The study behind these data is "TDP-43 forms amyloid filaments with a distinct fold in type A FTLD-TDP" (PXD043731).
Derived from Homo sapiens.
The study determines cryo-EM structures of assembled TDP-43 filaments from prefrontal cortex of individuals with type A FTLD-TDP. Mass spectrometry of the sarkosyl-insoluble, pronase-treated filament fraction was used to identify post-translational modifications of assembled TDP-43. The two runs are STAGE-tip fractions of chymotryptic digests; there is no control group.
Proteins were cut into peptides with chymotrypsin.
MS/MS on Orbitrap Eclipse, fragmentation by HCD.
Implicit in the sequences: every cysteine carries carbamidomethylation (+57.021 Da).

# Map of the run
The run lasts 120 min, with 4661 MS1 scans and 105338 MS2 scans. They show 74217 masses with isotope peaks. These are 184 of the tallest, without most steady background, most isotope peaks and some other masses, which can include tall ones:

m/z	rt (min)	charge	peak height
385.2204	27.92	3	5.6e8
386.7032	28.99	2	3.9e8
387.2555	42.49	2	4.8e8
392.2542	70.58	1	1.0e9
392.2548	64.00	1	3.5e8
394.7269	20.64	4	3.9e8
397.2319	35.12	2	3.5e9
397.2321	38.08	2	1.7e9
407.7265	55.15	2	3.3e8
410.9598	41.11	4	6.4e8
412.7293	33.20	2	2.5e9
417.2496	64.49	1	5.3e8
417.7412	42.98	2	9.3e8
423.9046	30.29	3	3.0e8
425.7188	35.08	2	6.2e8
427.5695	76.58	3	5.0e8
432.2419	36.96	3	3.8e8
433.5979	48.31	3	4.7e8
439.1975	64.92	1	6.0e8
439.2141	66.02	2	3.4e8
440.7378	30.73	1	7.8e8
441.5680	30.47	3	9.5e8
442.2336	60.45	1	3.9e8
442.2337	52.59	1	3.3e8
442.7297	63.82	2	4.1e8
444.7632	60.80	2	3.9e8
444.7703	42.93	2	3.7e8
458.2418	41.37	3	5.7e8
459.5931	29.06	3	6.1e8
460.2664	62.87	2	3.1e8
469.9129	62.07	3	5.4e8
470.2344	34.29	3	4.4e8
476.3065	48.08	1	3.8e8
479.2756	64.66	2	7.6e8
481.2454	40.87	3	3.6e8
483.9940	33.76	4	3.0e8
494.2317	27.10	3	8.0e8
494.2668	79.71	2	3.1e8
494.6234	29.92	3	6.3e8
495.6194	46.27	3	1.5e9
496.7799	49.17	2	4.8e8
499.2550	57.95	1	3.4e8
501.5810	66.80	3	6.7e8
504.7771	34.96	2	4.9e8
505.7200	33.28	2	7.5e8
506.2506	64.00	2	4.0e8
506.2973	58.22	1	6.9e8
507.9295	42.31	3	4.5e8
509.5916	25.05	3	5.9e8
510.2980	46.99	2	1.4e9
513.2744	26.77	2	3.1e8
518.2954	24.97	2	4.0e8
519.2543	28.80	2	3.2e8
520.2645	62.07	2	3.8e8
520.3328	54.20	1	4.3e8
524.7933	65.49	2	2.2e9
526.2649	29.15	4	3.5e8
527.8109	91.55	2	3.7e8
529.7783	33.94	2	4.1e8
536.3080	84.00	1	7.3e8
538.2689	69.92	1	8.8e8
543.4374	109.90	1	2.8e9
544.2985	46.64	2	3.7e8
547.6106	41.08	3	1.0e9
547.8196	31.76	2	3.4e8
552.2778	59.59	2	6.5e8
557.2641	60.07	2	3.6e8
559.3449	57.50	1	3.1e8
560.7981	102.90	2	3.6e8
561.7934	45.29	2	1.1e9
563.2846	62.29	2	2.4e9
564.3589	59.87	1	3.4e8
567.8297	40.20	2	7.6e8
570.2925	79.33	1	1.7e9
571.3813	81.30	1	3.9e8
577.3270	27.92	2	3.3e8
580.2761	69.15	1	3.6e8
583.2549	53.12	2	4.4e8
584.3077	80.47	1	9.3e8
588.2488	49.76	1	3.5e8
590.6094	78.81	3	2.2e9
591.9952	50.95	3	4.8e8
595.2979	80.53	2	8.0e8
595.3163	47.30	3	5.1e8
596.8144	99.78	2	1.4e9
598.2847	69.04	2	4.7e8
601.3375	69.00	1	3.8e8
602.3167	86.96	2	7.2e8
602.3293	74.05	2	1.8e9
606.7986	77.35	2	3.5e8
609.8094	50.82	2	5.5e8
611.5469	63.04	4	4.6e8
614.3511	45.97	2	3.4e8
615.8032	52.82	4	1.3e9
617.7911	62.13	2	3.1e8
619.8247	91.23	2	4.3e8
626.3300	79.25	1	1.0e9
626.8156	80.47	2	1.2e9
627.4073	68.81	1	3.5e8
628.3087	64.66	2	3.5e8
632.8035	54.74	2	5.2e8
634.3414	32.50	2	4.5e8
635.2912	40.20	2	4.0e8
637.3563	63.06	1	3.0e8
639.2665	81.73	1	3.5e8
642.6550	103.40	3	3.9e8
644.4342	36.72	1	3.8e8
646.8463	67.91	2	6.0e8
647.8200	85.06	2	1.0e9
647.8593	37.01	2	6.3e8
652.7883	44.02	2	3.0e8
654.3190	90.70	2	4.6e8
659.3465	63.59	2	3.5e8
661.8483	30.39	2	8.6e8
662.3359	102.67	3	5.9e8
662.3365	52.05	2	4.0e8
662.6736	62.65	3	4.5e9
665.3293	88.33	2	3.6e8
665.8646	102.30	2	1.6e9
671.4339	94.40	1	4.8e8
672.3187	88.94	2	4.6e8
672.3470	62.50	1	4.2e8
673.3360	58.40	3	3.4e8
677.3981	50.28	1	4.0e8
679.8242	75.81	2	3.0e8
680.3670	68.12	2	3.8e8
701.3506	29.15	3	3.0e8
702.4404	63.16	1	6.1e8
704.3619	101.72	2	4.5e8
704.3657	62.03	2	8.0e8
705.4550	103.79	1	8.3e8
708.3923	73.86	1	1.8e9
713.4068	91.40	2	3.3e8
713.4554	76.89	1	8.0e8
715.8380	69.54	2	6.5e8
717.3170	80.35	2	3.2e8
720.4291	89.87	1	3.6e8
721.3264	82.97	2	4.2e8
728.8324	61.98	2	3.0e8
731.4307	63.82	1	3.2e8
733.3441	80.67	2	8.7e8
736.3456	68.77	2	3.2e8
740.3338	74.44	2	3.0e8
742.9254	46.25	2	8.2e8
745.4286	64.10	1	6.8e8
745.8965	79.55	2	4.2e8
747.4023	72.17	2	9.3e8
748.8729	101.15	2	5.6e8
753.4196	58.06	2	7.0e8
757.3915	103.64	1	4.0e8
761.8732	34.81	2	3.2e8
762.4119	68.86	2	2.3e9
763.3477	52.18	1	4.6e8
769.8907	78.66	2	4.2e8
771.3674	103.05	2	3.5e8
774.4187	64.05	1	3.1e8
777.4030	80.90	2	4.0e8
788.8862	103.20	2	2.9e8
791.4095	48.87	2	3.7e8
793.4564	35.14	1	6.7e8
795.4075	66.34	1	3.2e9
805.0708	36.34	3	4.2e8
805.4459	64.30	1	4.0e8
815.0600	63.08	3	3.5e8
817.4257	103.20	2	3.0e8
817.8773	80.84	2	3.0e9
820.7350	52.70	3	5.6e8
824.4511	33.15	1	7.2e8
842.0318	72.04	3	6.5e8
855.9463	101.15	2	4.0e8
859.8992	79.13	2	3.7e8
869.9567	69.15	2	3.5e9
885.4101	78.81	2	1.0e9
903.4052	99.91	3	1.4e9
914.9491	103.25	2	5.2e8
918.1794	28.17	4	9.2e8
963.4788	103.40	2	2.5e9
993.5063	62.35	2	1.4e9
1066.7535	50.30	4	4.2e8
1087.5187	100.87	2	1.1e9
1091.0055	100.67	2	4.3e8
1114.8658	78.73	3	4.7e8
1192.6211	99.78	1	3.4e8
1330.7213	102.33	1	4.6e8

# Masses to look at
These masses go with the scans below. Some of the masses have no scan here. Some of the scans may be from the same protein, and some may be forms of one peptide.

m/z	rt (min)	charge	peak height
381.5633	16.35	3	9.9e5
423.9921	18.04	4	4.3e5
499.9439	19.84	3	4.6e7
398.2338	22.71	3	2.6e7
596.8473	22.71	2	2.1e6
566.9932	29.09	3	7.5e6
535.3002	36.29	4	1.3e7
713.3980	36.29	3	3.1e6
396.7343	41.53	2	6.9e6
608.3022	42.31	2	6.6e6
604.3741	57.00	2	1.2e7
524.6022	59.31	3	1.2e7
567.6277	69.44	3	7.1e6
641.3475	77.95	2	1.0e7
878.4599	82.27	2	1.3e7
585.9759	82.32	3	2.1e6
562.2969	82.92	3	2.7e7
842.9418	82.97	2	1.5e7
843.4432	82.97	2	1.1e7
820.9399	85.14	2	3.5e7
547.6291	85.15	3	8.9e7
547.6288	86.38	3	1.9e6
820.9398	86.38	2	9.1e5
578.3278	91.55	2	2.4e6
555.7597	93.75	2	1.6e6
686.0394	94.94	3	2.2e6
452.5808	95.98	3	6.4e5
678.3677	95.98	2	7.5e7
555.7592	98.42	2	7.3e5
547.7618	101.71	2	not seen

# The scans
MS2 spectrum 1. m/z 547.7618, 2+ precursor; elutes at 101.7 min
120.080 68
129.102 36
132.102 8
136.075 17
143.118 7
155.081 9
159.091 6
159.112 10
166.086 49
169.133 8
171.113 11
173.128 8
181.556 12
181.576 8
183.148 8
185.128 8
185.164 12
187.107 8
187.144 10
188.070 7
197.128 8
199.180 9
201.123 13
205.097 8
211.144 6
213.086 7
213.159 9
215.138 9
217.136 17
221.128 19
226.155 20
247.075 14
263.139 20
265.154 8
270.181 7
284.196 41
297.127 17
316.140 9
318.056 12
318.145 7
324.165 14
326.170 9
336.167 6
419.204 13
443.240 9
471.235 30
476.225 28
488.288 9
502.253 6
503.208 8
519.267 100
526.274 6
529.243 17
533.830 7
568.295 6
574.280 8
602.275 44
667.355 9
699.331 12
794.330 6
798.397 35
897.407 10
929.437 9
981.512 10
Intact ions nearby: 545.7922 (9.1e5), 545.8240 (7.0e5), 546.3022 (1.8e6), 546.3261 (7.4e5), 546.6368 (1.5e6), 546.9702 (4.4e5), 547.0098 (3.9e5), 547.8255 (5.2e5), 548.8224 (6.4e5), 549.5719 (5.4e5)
Annotated peaks: 166.086 -> y1, 297.127 -> y2, 187.107 -> b2, 324.165 -> b3, 471.235 -> b4, 602.275 -> b5, 699.331 -> b6, 798.397 -> b7, 929.437 -> b8, 159.112 -> a2, 443.240 -> a4, 574.280 -> a5, 503.208 -> int SHFM, 120.080 -> Imm-F
Call: VSHFMPVMF, 99%

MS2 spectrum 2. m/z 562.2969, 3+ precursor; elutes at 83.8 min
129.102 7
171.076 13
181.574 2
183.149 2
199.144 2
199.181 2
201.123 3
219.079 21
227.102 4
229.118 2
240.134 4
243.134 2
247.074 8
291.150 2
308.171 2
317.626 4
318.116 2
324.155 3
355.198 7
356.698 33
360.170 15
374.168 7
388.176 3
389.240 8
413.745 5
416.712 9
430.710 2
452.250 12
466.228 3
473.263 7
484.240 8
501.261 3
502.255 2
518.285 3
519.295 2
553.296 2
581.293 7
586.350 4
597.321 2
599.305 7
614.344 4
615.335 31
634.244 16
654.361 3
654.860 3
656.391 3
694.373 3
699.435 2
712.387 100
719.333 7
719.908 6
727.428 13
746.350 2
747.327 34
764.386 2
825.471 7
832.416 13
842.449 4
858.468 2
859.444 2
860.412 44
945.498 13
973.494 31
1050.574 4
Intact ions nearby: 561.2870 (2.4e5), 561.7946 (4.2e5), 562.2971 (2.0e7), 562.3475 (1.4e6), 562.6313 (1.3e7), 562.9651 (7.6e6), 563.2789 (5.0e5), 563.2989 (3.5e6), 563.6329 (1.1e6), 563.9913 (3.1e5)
Annotated peaks: 389.240 -> y3, 518.285 -> y4, 615.335 -> y5, 308.171 -> y5^2, 712.387 -> y6, 356.698 -> y6^2, 825.471 -> y7, 719.908 -> y12^2, 247.074 -> b2, 634.244 -> b5, 317.626 -> b5^2, 747.327 -> b6, 374.168 -> b6^2, 860.412 -> b7, 430.710 -> b7^2, 973.494 -> b8, 243.134 -> y2-18, 597.321 -> y5-18, 694.373 -> y6-18, 219.079 -> a2, 719.333 -> a6, 832.416 -> a7, 945.498 -> a8, 227.102 -> int PE, 324.155 -> int PPE, 355.198 -> int PEK, 388.176 -> int ACR, 452.250 -> int PPEK, 484.240 -> int PEKE, 501.261 -> int ACRI, 581.293 -> int PPEKE
Call: DMACRIILPPEKEL, 99%

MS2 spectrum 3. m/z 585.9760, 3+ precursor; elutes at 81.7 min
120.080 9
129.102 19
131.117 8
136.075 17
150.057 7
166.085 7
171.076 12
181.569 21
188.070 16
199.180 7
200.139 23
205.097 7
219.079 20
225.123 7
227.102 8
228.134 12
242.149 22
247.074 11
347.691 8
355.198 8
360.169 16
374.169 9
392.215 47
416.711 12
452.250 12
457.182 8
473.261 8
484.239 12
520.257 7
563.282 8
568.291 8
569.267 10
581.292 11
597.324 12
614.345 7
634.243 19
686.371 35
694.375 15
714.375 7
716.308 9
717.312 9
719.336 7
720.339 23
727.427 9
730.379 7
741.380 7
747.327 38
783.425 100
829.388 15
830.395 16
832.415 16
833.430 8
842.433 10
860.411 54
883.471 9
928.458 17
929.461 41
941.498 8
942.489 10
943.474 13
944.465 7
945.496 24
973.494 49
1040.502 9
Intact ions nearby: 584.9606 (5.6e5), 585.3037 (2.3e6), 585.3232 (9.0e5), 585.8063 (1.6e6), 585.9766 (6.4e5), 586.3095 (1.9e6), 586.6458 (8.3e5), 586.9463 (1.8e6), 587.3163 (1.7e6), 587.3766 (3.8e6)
Relative to scan 2, the neutral mass is about 71.04 Da heavier. Recurring here: scan 2's b2, b5, b6, b6^2, b7 and b8. Shifted by that mass, divided by the ion's charge: scan 2's y5 to 686.371 (y6 here), y6 to 783.425 (y7 here), y6^2 to 392.215 (y7^2 here).
Annotated peaks: 686.371 -> y6, 783.425 -> y7, 392.215 -> y7^2, 247.074 -> b2, 634.243 -> b5, 747.327 -> b6, 374.169 -> b6^2, 860.411 -> b7, 973.494 -> b8, 219.079 -> a2, 719.336 -> a6, 832.415 -> a7, 945.496 -> a8, 355.198 -> int PEK, 452.250 -> int PPEK, 484.239 -> int PEKE, 581.292 -> int PPEKE, 597.324 -> int PEKEL, 694.375 -> int PPEKEL
Call: DMACRIILPPEKELA, 90%

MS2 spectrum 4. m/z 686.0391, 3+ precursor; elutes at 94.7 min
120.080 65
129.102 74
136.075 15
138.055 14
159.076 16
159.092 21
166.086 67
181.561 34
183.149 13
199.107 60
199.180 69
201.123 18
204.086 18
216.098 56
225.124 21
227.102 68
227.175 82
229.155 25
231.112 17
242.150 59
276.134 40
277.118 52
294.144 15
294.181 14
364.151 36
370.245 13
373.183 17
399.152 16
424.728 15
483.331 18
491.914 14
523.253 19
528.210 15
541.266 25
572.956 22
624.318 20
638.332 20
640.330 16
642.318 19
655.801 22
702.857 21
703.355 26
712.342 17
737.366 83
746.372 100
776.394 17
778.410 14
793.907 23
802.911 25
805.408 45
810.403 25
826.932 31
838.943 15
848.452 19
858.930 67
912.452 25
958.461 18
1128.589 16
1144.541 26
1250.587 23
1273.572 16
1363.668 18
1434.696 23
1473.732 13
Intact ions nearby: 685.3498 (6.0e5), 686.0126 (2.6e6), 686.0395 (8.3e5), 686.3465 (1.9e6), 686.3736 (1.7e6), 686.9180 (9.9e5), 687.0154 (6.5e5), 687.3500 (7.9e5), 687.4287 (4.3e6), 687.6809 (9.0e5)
Annotated peaks: 166.086 -> y1, 294.181 -> y2, 805.408 -> y7, 810.403 -> y14^2, 858.930 -> y15^2, 572.956 -> y15^3, 227.175 -> b2, 826.932 -> y15-64^2, 199.180 -> a2, 399.152 -> int PGED, 640.330 -> int PGEDLK, 120.080 -> Imm-F
Call: IILPPEKELAM[+15.9949]PGEDLKF, 85%; else IILPP[+15.9949]EKELAMPGEDLKF, 5%
The site of the modification is ambiguous.

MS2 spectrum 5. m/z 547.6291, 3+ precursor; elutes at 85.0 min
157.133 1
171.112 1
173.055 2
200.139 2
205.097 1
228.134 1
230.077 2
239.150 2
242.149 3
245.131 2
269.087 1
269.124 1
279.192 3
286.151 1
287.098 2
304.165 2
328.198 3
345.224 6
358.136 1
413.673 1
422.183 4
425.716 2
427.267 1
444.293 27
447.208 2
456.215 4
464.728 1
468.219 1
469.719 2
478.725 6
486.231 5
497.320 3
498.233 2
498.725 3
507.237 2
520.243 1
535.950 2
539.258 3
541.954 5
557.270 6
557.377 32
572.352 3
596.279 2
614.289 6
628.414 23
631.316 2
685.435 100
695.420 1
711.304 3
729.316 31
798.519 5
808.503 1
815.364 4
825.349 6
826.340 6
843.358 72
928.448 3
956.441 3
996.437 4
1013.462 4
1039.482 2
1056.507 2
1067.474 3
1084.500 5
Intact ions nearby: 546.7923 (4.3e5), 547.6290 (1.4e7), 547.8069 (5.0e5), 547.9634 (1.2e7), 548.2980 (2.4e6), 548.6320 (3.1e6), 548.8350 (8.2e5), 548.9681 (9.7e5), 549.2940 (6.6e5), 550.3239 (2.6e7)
Annotated peaks: 345.224 -> y3, 444.293 -> y4, 557.377 -> y5, 279.192 -> y5^2, 628.414 -> y6, 685.435 -> y7, 798.519 -> y8, 286.151 -> b2, 486.231 -> b4, 557.270 -> b5, 614.289 -> b6, 729.316 -> b7, 843.358 -> b8, 422.183 -> b8^2, 956.441 -> b9, 478.725 -> b9^2, 1013.462 -> b10, 507.237 -> b10^2, 1084.500 -> b11, 171.112 -> y2-18, 328.198 -> y3-17, 427.267 -> y4-17, 269.124 -> b2-17, 468.219 -> b4-18, 539.258 -> b5-18, 596.279 -> b6-18, 711.304 -> b7-18, 825.349 -> b8-18, 826.340 -> b8-17, 413.673 -> b8-17^2, 469.719 -> b9-18^2, 996.437 -> b10-17, 498.233 -> b10-18^2, 498.725 -> b10-17^2, 1067.474 -> b11-17, 815.364 -> a8, 928.448 -> a9, 1056.507 -> a11, 541.954 -> precursor-17^3, 173.055 -> int GD, 200.139 -> int NL-28, 228.134 -> int NL, 230.077 -> int DN, 242.149 -> int LGA, 287.098 -> int GDN, 358.136 -> int AGDN
Call: ERAEAGDNLGALVRGL, 99%

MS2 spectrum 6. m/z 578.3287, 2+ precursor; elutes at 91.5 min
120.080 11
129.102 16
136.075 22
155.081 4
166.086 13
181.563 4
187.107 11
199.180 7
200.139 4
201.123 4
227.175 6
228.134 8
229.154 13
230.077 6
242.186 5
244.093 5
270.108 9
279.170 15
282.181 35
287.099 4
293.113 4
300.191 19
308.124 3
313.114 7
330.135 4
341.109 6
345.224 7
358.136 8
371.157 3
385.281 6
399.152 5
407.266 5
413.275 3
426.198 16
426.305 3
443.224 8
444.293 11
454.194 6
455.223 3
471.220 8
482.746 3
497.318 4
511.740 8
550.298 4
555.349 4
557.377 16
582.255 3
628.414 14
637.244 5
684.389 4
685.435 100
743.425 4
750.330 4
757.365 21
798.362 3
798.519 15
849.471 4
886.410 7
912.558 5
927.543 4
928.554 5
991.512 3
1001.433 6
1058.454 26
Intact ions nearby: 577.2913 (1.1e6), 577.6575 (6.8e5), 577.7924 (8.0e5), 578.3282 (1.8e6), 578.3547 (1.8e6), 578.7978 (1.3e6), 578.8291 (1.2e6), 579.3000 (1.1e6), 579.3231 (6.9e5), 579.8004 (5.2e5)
Against scan 5, the neutral mass is about 485.22 Da lighter. Recurring here: that scan's y3, y4, y5, y6, y7 and y8. Moved by the same mass: that scan's b7 to 244.093 (b3 here), b8 to 358.136 (b4 here), b9 to 471.220 (b5 here).
Annotated peaks: 345.224 -> y3, 444.293 -> y4, 557.377 -> y5, 628.414 -> y6, 685.435 -> y7, 798.519 -> y8, 912.558 -> y9, 244.093 -> b3, 358.136 -> b4, 471.220 -> b5, 341.109 -> b4-17, 454.194 -> b5-17, 582.255 -> b7-17, 443.224 -> a5, 287.099 -> int GDN
Call: AGDNLGALVRGL, 99%

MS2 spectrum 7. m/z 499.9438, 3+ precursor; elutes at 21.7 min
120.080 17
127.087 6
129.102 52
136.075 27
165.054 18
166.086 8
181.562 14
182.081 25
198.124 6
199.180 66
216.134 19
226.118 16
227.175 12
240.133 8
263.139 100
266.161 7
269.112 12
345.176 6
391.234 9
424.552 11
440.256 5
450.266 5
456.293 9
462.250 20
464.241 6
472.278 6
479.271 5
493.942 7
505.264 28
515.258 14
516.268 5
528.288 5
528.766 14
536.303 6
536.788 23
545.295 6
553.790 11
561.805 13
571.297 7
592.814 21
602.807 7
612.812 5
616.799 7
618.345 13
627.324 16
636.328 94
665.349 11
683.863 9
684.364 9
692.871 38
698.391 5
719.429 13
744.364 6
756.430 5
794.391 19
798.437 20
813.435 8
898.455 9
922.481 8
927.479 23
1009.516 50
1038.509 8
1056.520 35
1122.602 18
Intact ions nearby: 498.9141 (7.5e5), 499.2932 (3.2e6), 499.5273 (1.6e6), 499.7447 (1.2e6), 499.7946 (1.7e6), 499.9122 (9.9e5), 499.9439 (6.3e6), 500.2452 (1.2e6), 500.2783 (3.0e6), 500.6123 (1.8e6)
Annotated peaks: 166.086 -> y1, 263.139 -> y2, 391.234 -> y3, 528.288 -> y4, 798.437 -> y7, 927.479 -> y8, 464.241 -> y8^2, 1056.520 -> y9, 528.766 -> y9^2, 592.814 -> y10^2, 636.328 -> y11^2, 424.552 -> y11^3, 692.871 -> y12^2, 462.250 -> y12^3, 227.175 -> b2, 618.345 -> b11^2, 1038.509 -> y9-18, 627.324 -> y11-18^2, 683.863 -> y12-18^2, 684.364 -> y12-17^2, 545.295 -> b10-18^2, 199.180 -> a2, 493.942 -> precursor-18^3, 198.124 -> int SK-18, 216.134 -> int SK, 266.161 -> int HK, 345.176 -> int SKE, 120.080 -> Imm-F
Call: ILSKEEGGRHKPF, 99%

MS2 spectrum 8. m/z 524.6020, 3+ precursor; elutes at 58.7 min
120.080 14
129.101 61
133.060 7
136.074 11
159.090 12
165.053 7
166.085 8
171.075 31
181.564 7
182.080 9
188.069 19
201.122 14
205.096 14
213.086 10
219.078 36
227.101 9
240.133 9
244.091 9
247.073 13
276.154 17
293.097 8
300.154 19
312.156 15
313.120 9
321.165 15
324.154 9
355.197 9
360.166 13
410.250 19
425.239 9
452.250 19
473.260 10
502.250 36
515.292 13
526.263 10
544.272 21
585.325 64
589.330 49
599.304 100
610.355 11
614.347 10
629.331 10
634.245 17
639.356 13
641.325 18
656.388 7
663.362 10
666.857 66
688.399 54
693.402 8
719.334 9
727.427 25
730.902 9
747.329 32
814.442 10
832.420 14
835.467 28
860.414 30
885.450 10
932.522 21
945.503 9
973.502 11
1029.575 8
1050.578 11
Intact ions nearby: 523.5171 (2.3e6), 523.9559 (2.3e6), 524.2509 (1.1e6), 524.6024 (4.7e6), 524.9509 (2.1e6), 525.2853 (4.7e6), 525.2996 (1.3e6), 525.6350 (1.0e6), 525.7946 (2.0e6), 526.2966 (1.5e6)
Against scan 2, this peptide measures about 113.08 Da lighter. The peaks in common include that scan's b2, b5, b6, b7 and b8. Moved by the same mass, divided by the ion's charge: that scan's y3 to 276.154 (y2 here), y5 to 502.250 (y4 here), y6 to 599.304 (y5 here), y6^2 to 300.154 (y5^2 here), y12^2 to 663.362 (y11^2 here).
Annotated peaks: 276.154 -> y2, 502.250 -> y4, 599.304 -> y5, 300.154 -> y5^2, 663.362 -> y11^2, 247.073 -> b2, 634.245 -> b5, 747.329 -> b6, 860.414 -> b7, 973.502 -> b8, 219.078 -> a2, 719.334 -> a6, 832.420 -> a7, 945.503 -> a8, 324.154 -> int PPE, 355.197 -> int PEK, 452.250 -> int PPEK
Call: DMACRIILPPEKE, 99%

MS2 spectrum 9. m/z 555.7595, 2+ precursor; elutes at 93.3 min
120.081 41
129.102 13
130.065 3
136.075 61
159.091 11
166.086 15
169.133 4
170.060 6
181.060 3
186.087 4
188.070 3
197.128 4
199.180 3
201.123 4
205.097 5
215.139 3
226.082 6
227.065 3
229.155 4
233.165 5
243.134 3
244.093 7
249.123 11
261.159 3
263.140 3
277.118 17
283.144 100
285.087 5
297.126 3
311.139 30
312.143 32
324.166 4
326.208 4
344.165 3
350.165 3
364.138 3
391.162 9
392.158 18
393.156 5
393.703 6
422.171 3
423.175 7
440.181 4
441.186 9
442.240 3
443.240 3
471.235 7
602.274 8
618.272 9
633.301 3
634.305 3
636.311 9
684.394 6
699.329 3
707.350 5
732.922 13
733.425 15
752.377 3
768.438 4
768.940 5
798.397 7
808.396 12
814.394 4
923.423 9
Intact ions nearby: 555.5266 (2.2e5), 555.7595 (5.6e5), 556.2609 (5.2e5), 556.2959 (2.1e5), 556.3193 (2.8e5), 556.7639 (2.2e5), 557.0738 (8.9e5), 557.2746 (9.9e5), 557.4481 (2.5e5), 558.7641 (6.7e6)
Relative to scan 1, the neutral mass is about 16.00 Da heavier. The peaks in common include scan 1's b3, b4, b5, b6, b7 and y1.
Annotated peaks: 166.086 -> y1, 324.166 -> b3, 471.235 -> b4, 602.274 -> b5, 699.329 -> b6, 350.165 -> b6^2, 798.397 -> b7, 249.123 -> y2-64, 443.240 -> a4, 120.081 -> Imm-F
Call: VSHFMPVM[+15.9949]F, 65%; else VSHFM[+15.9949]PVMF, 25%
The site of the modification is ambiguous.

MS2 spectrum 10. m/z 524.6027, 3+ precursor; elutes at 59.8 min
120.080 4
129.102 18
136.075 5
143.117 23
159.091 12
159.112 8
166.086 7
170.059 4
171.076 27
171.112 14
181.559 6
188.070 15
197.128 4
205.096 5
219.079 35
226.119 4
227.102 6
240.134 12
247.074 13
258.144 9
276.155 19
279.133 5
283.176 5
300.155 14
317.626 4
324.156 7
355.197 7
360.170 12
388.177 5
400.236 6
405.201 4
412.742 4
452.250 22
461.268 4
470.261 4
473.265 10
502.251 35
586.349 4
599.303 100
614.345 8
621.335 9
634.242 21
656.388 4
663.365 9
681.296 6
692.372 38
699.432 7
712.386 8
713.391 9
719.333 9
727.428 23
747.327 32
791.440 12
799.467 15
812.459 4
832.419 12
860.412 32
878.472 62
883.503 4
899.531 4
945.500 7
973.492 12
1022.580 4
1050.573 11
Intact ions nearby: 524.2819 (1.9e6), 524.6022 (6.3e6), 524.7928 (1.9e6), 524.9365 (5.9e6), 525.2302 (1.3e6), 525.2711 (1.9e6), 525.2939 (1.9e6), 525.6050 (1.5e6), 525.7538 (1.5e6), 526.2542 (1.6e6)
Same precursor as scan 8. Recurring here: scan 8's b6, b7, b8, y2, y4, y5, y5^2 and y11^2.
Annotated peaks: 276.155 -> y2, 405.201 -> y3, 502.251 -> y4, 599.303 -> y5, 300.155 -> y5^2, 712.386 -> y6, 663.365 -> y11^2, 247.074 -> b2, 634.242 -> b5, 317.626 -> b5^2, 747.327 -> b6, 860.412 -> b7, 973.492 -> b8, 258.144 -> y2-18, 461.268 -> y8-17^2, 219.079 -> a2, 719.333 -> a6, 832.419 -> a7, 945.500 -> a8, 227.102 -> int PE, 324.156 -> int PPE, 355.197 -> int PEK, 388.177 -> int ACR, 452.250 -> int PPEK
Call: DMACRIILPPEKE, 99%

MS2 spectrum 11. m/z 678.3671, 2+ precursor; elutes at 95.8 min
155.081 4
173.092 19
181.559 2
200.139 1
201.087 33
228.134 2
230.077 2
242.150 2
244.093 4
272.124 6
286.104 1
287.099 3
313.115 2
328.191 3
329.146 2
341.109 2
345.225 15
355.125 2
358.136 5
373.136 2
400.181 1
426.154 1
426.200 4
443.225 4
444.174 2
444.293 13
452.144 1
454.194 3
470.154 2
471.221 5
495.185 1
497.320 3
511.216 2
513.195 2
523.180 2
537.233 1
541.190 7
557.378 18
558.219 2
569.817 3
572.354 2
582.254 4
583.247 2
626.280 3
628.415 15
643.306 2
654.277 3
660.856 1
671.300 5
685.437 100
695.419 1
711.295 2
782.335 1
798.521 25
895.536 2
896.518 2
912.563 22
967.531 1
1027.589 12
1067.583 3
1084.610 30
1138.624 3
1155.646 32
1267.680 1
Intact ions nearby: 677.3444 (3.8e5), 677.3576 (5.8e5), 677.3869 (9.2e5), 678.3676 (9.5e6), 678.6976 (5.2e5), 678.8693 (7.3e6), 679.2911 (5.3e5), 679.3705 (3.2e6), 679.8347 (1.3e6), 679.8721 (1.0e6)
Compared with scan 6, the neutral mass is about 200.08 Da heavier. Shared peaks include that scan's y3, y4, y5, y6, y7, y8 and y9. Shifted by that mass: scan 6's b3 to 444.174 (b5 here), b4 to 558.219 (b6 here), b5 to 671.300 (b7 here).
Annotated peaks: 345.225 -> y3, 444.293 -> y4, 557.378 -> y5, 628.415 -> y6, 685.437 -> y7, 798.521 -> y8, 912.563 -> y9, 1027.589 -> y10, 1084.610 -> y11, 1155.646 -> y12, 201.087 -> b2, 272.124 -> b3, 329.146 -> b4, 444.174 -> b5, 558.219 -> b6, 671.300 -> b7, 895.536 -> y9-17, 1067.583 -> y11-17, 1138.624 -> y12-17, 569.817 -> y12-17^2, 541.190 -> b6-17, 654.277 -> b7-17, 711.295 -> b8-17, 782.335 -> b9-17, 173.092 -> a2, 643.306 -> a7, 200.139 -> int NL-28, 228.134 -> int NL, 230.077 -> int DN, 242.150 -> int LGA, 244.093 -> int AGD, 287.099 -> int GDN, 358.136 -> int AGDN, 373.136 -> int EAGD, 400.181 -> int GDNL
Call: AEAGDNLGALVRGL, 99%

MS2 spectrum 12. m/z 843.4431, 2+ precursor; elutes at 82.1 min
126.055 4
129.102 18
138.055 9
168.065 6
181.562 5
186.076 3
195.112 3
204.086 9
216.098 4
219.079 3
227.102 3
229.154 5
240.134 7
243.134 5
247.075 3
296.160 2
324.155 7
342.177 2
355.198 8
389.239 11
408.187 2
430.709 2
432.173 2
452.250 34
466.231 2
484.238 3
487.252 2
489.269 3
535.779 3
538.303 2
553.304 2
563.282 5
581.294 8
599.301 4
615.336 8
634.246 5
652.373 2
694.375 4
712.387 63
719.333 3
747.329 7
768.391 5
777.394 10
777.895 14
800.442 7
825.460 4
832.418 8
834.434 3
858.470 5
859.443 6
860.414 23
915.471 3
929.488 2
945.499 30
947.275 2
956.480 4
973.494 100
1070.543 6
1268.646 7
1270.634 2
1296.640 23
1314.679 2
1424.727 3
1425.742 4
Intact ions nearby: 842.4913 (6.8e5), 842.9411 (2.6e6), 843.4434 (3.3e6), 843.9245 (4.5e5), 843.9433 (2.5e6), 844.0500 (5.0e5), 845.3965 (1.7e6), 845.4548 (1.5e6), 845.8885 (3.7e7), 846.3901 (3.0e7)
Annotated peaks: 389.239 -> y3, 615.336 -> y5, 712.387 -> y6, 247.075 -> b2, 634.246 -> b5, 747.329 -> b6, 860.414 -> b7, 430.709 -> b7^2, 973.494 -> b8, 487.252 -> b8^2, 1070.543 -> b9, 535.779 -> b9^2, 1296.640 -> b11, 1424.727 -> b12, 777.394 -> b13^2, 243.134 -> y2-18, 694.375 -> y6-18, 956.480 -> b8-17, 768.391 -> b13-18^2, 219.079 -> a2, 719.333 -> a6, 832.418 -> a7, 945.499 -> a8, 1268.646 -> a11, 834.434 -> precursor-17^2, 195.112 -> int PP, 227.102 -> int PE, 324.155 -> int PPE, 355.198 -> int PEK, 452.250 -> int PPEK, 484.238 -> int PEKE, 581.294 -> int PPEKE, 777.895 -> b13^2 13C, 1425.742 -> b12 13C
Call: DMACRIILPPEKEL isolated at M+1, 99%

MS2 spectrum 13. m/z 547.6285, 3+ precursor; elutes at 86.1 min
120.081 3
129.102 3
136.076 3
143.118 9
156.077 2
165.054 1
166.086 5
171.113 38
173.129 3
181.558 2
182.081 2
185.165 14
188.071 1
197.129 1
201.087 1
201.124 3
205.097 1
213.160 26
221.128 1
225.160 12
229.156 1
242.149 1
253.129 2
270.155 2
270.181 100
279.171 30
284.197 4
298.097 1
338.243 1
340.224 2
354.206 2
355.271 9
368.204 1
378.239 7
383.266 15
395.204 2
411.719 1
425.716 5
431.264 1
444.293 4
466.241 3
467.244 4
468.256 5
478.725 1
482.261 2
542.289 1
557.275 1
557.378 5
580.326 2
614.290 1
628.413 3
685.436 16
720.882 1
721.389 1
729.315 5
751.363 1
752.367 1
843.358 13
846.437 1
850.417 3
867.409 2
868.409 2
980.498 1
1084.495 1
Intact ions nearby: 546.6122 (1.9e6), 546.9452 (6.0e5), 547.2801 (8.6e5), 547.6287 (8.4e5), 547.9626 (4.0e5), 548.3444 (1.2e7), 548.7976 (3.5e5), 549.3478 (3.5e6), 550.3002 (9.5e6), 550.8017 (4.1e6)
The same precursor as scan 5. The peaks in common include scan 5's b7, b8, b9^2, b11, y4, y5, y6 and y7.
Annotated peaks: 444.293 -> y4, 557.378 -> y5, 628.413 -> y6, 685.436 -> y7, 614.290 -> b6, 729.315 -> b7, 843.358 -> b8, 478.725 -> b9^2, 1084.495 -> b11, 171.113 -> y2-18
Call: ERAEAGDNLGALVRGL, 90%

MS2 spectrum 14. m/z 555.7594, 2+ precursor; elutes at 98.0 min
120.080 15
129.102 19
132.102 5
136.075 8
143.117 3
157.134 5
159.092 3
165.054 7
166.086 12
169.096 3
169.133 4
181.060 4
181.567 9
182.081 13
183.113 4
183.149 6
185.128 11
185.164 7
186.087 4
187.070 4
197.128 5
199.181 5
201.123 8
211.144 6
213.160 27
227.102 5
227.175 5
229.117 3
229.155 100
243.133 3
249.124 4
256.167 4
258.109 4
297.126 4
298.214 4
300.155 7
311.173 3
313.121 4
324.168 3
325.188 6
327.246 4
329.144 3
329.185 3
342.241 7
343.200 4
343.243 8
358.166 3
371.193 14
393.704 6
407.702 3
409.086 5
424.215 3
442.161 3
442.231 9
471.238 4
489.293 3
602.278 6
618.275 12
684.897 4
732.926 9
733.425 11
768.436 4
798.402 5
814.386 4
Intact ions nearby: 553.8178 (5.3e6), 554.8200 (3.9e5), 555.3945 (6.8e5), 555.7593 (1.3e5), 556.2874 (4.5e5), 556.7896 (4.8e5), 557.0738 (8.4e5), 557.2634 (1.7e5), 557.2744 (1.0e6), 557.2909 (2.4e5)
Compared with scan 1, this peptide measures about 16.00 Da heavier. Recurring here: that scan's b3, b4, y1 and y2. Shifted by that mass: scan 1's b5 to 618.275, b7 to 814.386.
Annotated peaks: 166.086 -> y1, 297.126 -> y2, 324.168 -> b3, 471.238 -> b4, 618.275 -> b5, 358.166 -> b6^2, 814.386 -> b7, 407.702 -> b7^2, 169.096 -> b2-18, 120.080 -> Imm-F
Call: VSHFM[+15.9949]PVMF, 70%; else VSHFMPVM[+15.9949]F, 20%
The site of the modification is ambiguous.

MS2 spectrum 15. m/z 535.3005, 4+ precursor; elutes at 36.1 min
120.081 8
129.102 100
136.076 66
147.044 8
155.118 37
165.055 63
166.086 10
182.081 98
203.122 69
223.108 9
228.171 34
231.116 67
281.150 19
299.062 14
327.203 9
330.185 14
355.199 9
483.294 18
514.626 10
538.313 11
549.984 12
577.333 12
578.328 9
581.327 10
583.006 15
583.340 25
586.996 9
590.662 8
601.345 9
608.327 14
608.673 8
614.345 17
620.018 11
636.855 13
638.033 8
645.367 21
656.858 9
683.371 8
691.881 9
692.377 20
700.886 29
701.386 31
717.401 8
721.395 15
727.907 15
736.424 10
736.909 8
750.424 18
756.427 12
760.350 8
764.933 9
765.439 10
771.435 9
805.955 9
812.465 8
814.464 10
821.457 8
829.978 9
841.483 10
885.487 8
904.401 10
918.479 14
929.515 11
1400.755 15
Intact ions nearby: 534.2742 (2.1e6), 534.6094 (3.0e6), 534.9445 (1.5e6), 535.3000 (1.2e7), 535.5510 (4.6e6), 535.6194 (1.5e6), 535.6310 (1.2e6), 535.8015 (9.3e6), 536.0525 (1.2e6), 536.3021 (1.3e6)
Annotated peaks: 182.081 -> y1, 281.150 -> y2, 231.116 -> b2, 330.185 -> b3, 812.465 -> b8, 829.978 -> b15^2, 577.333 -> b16^3, 929.515 -> b17^2, 620.018 -> b17^3, 538.313 -> b5-17, 821.457 -> b15-17^2, 203.122 -> a2, 355.199 -> int PGSI, 483.294 -> int PGSIK, 136.076 -> Imm-Y
Call: VMVKPGSIKPHQKVEAQVY, 90%

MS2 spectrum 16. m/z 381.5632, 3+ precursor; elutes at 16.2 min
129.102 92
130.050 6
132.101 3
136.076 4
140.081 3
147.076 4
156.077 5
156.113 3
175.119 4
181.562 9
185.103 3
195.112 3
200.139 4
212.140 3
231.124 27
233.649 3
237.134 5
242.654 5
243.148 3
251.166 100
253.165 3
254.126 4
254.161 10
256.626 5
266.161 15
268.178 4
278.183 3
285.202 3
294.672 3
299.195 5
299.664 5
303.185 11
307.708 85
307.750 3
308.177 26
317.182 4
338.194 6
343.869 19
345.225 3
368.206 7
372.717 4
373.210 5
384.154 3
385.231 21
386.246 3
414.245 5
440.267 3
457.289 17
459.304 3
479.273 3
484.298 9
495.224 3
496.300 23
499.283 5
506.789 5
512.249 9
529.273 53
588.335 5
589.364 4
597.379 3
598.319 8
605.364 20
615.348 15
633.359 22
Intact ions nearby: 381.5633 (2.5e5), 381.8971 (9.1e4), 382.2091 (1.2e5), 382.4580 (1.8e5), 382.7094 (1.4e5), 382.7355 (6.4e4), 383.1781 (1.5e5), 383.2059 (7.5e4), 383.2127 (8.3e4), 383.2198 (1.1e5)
Annotated peaks: 132.101 -> y1, 345.225 -> y3, 251.166 -> y4^2, 307.708 -> y5^2, 285.202 -> b2, 414.245 -> b3, 529.273 -> b4, 484.298 -> y4-17, 242.654 -> y4-17^2, 597.379 -> y5-17, 299.195 -> y5-17^2, 499.283 -> y8-17^2, 268.178 -> b2-17, 512.249 -> b4-17, 256.626 -> b4-17^2, 386.246 -> a3
Call: KREDLRRGL, 98%

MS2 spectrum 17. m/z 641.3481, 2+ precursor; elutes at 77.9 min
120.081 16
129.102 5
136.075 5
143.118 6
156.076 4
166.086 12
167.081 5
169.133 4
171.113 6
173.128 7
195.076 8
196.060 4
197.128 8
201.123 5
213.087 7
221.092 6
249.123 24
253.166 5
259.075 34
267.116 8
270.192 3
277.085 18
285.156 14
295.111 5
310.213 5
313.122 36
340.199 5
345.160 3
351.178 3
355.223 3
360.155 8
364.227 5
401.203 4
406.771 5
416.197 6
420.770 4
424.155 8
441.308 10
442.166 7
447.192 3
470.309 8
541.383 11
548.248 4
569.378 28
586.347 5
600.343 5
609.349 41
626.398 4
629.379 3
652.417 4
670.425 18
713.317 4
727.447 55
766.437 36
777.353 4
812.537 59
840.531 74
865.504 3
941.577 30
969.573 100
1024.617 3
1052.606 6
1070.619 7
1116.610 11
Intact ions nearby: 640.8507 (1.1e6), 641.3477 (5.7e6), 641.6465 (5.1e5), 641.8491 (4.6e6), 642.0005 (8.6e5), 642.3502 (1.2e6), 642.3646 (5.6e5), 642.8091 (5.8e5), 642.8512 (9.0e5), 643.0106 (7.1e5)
Annotated peaks: 166.086 -> y1, 313.122 -> y2, 442.166 -> y3, 713.317 -> y6, 270.192 -> b2, 470.309 -> b4, 569.378 -> b5, 670.425 -> b6, 727.447 -> b7, 364.227 -> b7^2, 840.531 -> b8, 420.770 -> b8^2, 969.573 -> b9, 1116.610 -> b10, 249.123 -> y2-64, 295.111 -> y2-18, 424.155 -> y3-18, 253.166 -> b2-17, 652.417 -> b6-18, 355.223 -> b7-18^2, 1052.606 -> b10-64, 541.383 -> a5, 812.537 -> a8, 941.577 -> a9, 609.349 -> precursor-64^2, 143.118 -> int GI-28, 171.113 -> int GI, 173.128 -> int TV-28, 201.123 -> int TV, 259.075 -> int EM[+15.9949]-18, 277.085 -> int EM[+15.9949], 401.203 -> int TGIE, 447.192 -> int GIEM[+15.9949], 120.081 -> Imm-F
Call: IRTVVTGIEM[+15.9949]F, 99%

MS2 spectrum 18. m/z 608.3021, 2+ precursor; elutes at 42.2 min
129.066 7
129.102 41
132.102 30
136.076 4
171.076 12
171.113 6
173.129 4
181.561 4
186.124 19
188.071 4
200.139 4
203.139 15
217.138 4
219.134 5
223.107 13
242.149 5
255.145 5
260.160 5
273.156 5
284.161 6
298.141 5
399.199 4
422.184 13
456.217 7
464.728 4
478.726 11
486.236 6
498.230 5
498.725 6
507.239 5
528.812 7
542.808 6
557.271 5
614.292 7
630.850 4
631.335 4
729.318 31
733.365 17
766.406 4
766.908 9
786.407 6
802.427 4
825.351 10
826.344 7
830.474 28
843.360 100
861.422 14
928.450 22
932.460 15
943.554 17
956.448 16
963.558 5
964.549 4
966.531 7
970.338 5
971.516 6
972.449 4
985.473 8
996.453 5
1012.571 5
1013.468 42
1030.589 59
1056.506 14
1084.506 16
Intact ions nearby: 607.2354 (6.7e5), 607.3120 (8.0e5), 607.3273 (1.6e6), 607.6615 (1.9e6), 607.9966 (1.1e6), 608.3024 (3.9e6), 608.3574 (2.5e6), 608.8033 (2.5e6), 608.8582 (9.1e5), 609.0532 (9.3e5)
Against scan 13, the neutral mass is about 425.27 Da lighter. Shared peaks include that scan's b6, b7, b8, b9^2 and b11. Moved by the same mass: that scan's y5 to 132.102 (y1 here), y6 to 203.139 (y2 here), y7 to 260.160 (y3 here).
Annotated peaks: 132.102 -> y1, 203.139 -> y2, 260.160 -> y3, 486.236 -> b4, 557.271 -> b5, 614.292 -> b6, 729.318 -> b7, 843.360 -> b8, 422.184 -> b8^2, 956.448 -> b9, 478.726 -> b9^2, 1013.468 -> b10, 507.239 -> b10^2, 1084.506 -> b11, 242.149 -> y3-18, 825.351 -> b8-18, 826.344 -> b8-17, 996.453 -> b10-17, 498.230 -> b10-18^2, 498.725 -> b10-17^2, 928.450 -> a9, 985.473 -> a10, 1056.506 -> a11, 129.066 -> int AG, 171.113 -> int LG
Call: ERAEAGDNLGAL, 99%
Apparently also in the isolation window: GKSLTERAQLL (2+, m/z 608.36): 186.124 -> b2, 273.156 -> b3, 830.474 -> y7, 943.554 -> y8, 1030.589 -> y9

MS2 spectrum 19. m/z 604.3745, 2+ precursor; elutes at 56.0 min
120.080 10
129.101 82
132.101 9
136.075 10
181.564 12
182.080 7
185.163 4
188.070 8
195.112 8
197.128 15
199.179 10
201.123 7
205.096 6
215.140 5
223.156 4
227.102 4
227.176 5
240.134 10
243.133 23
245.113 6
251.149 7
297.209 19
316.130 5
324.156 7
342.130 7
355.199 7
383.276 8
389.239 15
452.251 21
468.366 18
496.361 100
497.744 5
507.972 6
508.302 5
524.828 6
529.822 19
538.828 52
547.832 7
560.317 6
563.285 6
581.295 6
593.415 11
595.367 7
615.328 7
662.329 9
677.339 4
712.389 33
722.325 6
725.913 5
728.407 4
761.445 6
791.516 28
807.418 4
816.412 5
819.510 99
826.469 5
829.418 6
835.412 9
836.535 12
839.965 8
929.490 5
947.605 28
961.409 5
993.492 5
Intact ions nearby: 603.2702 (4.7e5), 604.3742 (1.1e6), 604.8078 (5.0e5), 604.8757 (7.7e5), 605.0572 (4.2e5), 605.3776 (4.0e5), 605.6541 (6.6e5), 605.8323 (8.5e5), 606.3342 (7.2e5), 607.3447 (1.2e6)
Against scan 2, the neutral mass is about 477.13 Da lighter. Recurring here: scan 2's y3, y5 and y6. Shifted by that mass: that scan's b7 to 383.276 (b3 here), b8 to 496.361 (b4 here).
Annotated peaks: 132.101 -> y1, 389.239 -> y3, 615.328 -> y5, 712.389 -> y6, 383.276 -> b3, 496.361 -> b4, 593.415 -> b5, 297.209 -> b5^2, 819.510 -> b7, 947.605 -> b8, 538.828 -> b9^2, 243.133 -> y2-18, 529.822 -> b9-18^2, 468.366 -> a4, 791.516 -> a7, 595.367 -> precursor-18^2, 195.112 -> int PP, 199.179 -> int II-28, 227.102 -> int PE, 227.176 -> int II, 324.156 -> int PPE, 355.199 -> int PEK, 452.251 -> int PPEK, 581.295 -> int PPEKE
Call: RIILPPEKEL, 99%

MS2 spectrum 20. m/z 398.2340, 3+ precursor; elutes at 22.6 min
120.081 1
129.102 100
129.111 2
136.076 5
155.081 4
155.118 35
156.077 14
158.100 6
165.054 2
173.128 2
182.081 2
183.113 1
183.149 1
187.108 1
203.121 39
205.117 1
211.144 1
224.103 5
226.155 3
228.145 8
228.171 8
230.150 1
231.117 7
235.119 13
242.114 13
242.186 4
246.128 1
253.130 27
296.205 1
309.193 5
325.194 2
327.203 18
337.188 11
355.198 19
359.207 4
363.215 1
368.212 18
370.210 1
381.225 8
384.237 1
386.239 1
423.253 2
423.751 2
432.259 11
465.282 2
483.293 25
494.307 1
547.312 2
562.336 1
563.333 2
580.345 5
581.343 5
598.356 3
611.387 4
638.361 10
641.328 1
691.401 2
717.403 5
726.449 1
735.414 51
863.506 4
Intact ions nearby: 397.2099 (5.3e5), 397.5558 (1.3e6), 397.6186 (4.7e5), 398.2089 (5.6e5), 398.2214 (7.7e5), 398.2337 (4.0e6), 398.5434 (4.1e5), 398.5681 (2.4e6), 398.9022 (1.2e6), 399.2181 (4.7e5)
Annotated peaks: 156.077 -> y1, 253.130 -> y2, 381.225 -> y3, 494.307 -> y4, 581.343 -> y5, 638.361 -> y6, 735.414 -> y7, 368.212 -> y7^2, 863.506 -> y8, 432.259 -> y8^2, 547.312 -> y10^2, 231.117 -> b2, 235.119 -> y2-18, 363.215 -> y3-18, 563.333 -> y5-18, 717.403 -> y7-18, 359.207 -> y7-18^2, 423.253 -> y8-18^2, 423.751 -> y8-17^2, 203.121 -> a2, 224.103 -> int PGS-18, 242.114 -> int PGS, 355.198 -> int PGSI, 370.210 -> int KPGS, 386.239 -> int GSIK, 483.293 -> int PGSIK, 580.345 -> int PGSIKP
Call: VMVKPGSIKPH, 99%

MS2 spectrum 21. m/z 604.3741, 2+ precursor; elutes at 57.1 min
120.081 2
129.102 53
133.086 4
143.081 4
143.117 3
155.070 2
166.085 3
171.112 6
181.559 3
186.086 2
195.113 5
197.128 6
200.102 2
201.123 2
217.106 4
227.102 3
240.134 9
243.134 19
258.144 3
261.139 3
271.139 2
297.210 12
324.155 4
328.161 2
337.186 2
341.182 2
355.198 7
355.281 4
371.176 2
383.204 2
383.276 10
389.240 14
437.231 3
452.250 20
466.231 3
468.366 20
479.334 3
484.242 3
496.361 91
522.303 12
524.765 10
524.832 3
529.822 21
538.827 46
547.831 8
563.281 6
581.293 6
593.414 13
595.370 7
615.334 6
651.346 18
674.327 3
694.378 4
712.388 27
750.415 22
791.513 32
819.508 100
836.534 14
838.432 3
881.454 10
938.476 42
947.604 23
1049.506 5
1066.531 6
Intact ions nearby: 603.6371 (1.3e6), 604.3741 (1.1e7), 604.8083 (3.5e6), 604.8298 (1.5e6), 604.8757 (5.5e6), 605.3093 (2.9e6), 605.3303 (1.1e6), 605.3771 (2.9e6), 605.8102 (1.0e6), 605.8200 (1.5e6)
The same precursor as scan 19. Shared peaks include scan 19's b5, b5^2, b7, b8, b9^2, y3, y5 and y6.
Annotated peaks: 389.240 -> y3, 615.334 -> y5, 712.388 -> y6, 383.276 -> b3, 496.361 -> b4, 593.414 -> b5, 297.210 -> b5^2, 819.508 -> b7, 947.604 -> b8, 538.827 -> b9^2, 243.134 -> y2-18, 694.378 -> y6-18, 479.334 -> b4-17, 529.822 -> b9-18^2, 355.281 -> a3, 468.366 -> a4, 791.513 -> a7, 595.370 -> precursor-18^2, 195.113 -> int PP, 227.102 -> int PE, 240.134 -> int EK-18, 258.144 -> int EK, 324.155 -> int PPE, 337.186 -> int PEK-18, 355.198 -> int PEK, 452.250 -> int PPEK, 484.242 -> int PEKE, 581.293 -> int PPEKE
Call: RIILPPEKEL, 99%

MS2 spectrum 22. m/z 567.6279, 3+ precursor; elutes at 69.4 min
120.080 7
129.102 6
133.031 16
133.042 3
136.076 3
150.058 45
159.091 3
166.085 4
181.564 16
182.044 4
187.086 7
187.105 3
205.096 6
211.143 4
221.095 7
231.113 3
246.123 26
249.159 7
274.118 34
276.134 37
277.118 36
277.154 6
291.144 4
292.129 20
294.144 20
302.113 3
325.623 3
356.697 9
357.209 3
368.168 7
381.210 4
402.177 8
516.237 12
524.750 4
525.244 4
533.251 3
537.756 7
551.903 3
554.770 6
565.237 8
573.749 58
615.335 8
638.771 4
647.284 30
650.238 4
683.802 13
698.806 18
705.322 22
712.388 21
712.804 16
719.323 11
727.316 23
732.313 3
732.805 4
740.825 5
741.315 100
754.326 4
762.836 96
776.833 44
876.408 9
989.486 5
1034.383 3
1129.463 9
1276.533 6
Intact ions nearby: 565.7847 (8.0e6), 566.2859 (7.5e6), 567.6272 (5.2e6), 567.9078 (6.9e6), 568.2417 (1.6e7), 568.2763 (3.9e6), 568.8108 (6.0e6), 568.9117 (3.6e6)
Relative to scan 2, the neutral mass is about 15.99 Da heavier. Shared peaks include scan 2's y5, y6 and y6^2. Shifted by that mass, divided by the ion's charge: scan 2's b5 to 650.238, b5^2 to 325.623, b7 to 876.408, b8 to 989.486.
Annotated peaks: 615.335 -> y5, 712.388 -> y6, 356.697 -> y6^2, 650.238 -> b5, 325.623 -> b5^2, 876.408 -> b7, 989.486 -> b8, 133.042 -> Imm-C(cam)
Call: DM[+15.9949]ACRIILPPEKEL, 90%

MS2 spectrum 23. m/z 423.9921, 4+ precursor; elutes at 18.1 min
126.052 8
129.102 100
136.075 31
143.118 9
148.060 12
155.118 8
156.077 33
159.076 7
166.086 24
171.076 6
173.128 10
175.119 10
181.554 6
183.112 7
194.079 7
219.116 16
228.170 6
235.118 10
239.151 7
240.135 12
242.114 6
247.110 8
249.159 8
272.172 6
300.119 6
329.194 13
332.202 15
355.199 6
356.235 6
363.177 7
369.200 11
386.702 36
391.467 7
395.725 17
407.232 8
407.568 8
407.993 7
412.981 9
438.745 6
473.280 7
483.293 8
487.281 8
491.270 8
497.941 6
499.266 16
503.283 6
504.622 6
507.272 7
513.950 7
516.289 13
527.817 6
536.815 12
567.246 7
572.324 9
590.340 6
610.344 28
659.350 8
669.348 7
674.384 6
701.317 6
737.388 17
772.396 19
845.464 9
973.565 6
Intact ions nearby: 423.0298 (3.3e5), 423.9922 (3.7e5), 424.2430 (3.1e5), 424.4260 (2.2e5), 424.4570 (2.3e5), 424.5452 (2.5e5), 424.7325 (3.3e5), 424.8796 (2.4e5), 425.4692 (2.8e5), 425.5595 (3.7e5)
Annotated peaks: 148.060 -> y1, 503.283 -> y4, 737.388 -> y6, 369.200 -> y6^2, 610.344 -> y11^2, 407.232 -> y11^3, 674.384 -> y12^2, 247.110 -> b2, 183.112 -> b2-64, 219.116 -> a2, 407.993 -> precursor-64^4, 407.568 -> y11^3 13C
Call: VM[+15.9949]VKPGSIKPHQKVE, 90%

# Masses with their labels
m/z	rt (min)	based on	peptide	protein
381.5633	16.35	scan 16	KREDLRRGL	TUFM
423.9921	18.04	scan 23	VM[+15.9949]VKPGSIKPHQKVE	TUFM
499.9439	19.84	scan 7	ILSKEEGGRHKPF	TUFM
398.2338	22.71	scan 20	VMVKPGSIKPH	TUFM
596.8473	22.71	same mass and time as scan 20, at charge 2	VMVKPGSIKPH	TUFM
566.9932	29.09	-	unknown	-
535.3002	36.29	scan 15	VMVKPGSIKPHQKVEAQVY	TUFM
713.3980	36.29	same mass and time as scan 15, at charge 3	VMVKPGSIKPHQKVEAQVY	TUFM
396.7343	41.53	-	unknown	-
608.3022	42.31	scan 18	ERAEAGDNLGAL	TUFM
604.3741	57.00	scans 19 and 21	RIILPPEKEL	TUFM
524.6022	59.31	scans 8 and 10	DMACRIILPPEKE	TUFM
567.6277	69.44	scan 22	DM[+15.9949]ACRIILPPEKEL	TUFM
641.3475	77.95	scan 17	IRTVVTGIEM[+15.9949]F	TUFM
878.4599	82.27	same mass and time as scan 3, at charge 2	DMACRIILPPEKELA	TUFM
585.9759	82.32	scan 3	DMACRIILPPEKELA	TUFM
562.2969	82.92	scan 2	DMACRIILPPEKEL	TUFM
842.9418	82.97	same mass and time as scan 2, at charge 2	DMACRIILPPEKEL	TUFM
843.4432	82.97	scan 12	DMACRIILPPEKEL isolated at M+1	TUFM
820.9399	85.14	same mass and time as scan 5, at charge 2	ERAEAGDNLGALVRGL	TUFM
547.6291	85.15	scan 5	ERAEAGDNLGALVRGL	TUFM
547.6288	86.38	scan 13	ERAEAGDNLGALVRGL	TUFM
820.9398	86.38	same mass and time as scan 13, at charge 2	ERAEAGDNLGALVRGL	TUFM
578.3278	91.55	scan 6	AGDNLGALVRGL	TUFM
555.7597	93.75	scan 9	VSHFMPVM[+15.9949]F (site uncertain)	TUFM
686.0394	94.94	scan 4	IILPPEKELAM[+15.9949]PGEDLKF (site uncertain)	TUFM
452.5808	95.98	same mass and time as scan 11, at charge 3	AEAGDNLGALVRGL	TUFM
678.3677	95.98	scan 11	AEAGDNLGALVRGL	TUFM
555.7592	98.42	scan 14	VSHFM[+15.9949]PVMF (site uncertain)	TUFM
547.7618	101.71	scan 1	VSHFMPVMF	TUFM

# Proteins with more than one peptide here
- Scans 1, 2, 3, 4, 5, 6, 7, 8, 9, 10, 11, 12, 13, 14, 15, 16, 17, 18, 19, 20, 21, 22 and 23: 16 peptides of Elongation factor Tu, mitochondrial (TUFM, P49411). These scans cover residues 302-312, 317-382 and 387-409 of its 455 residues.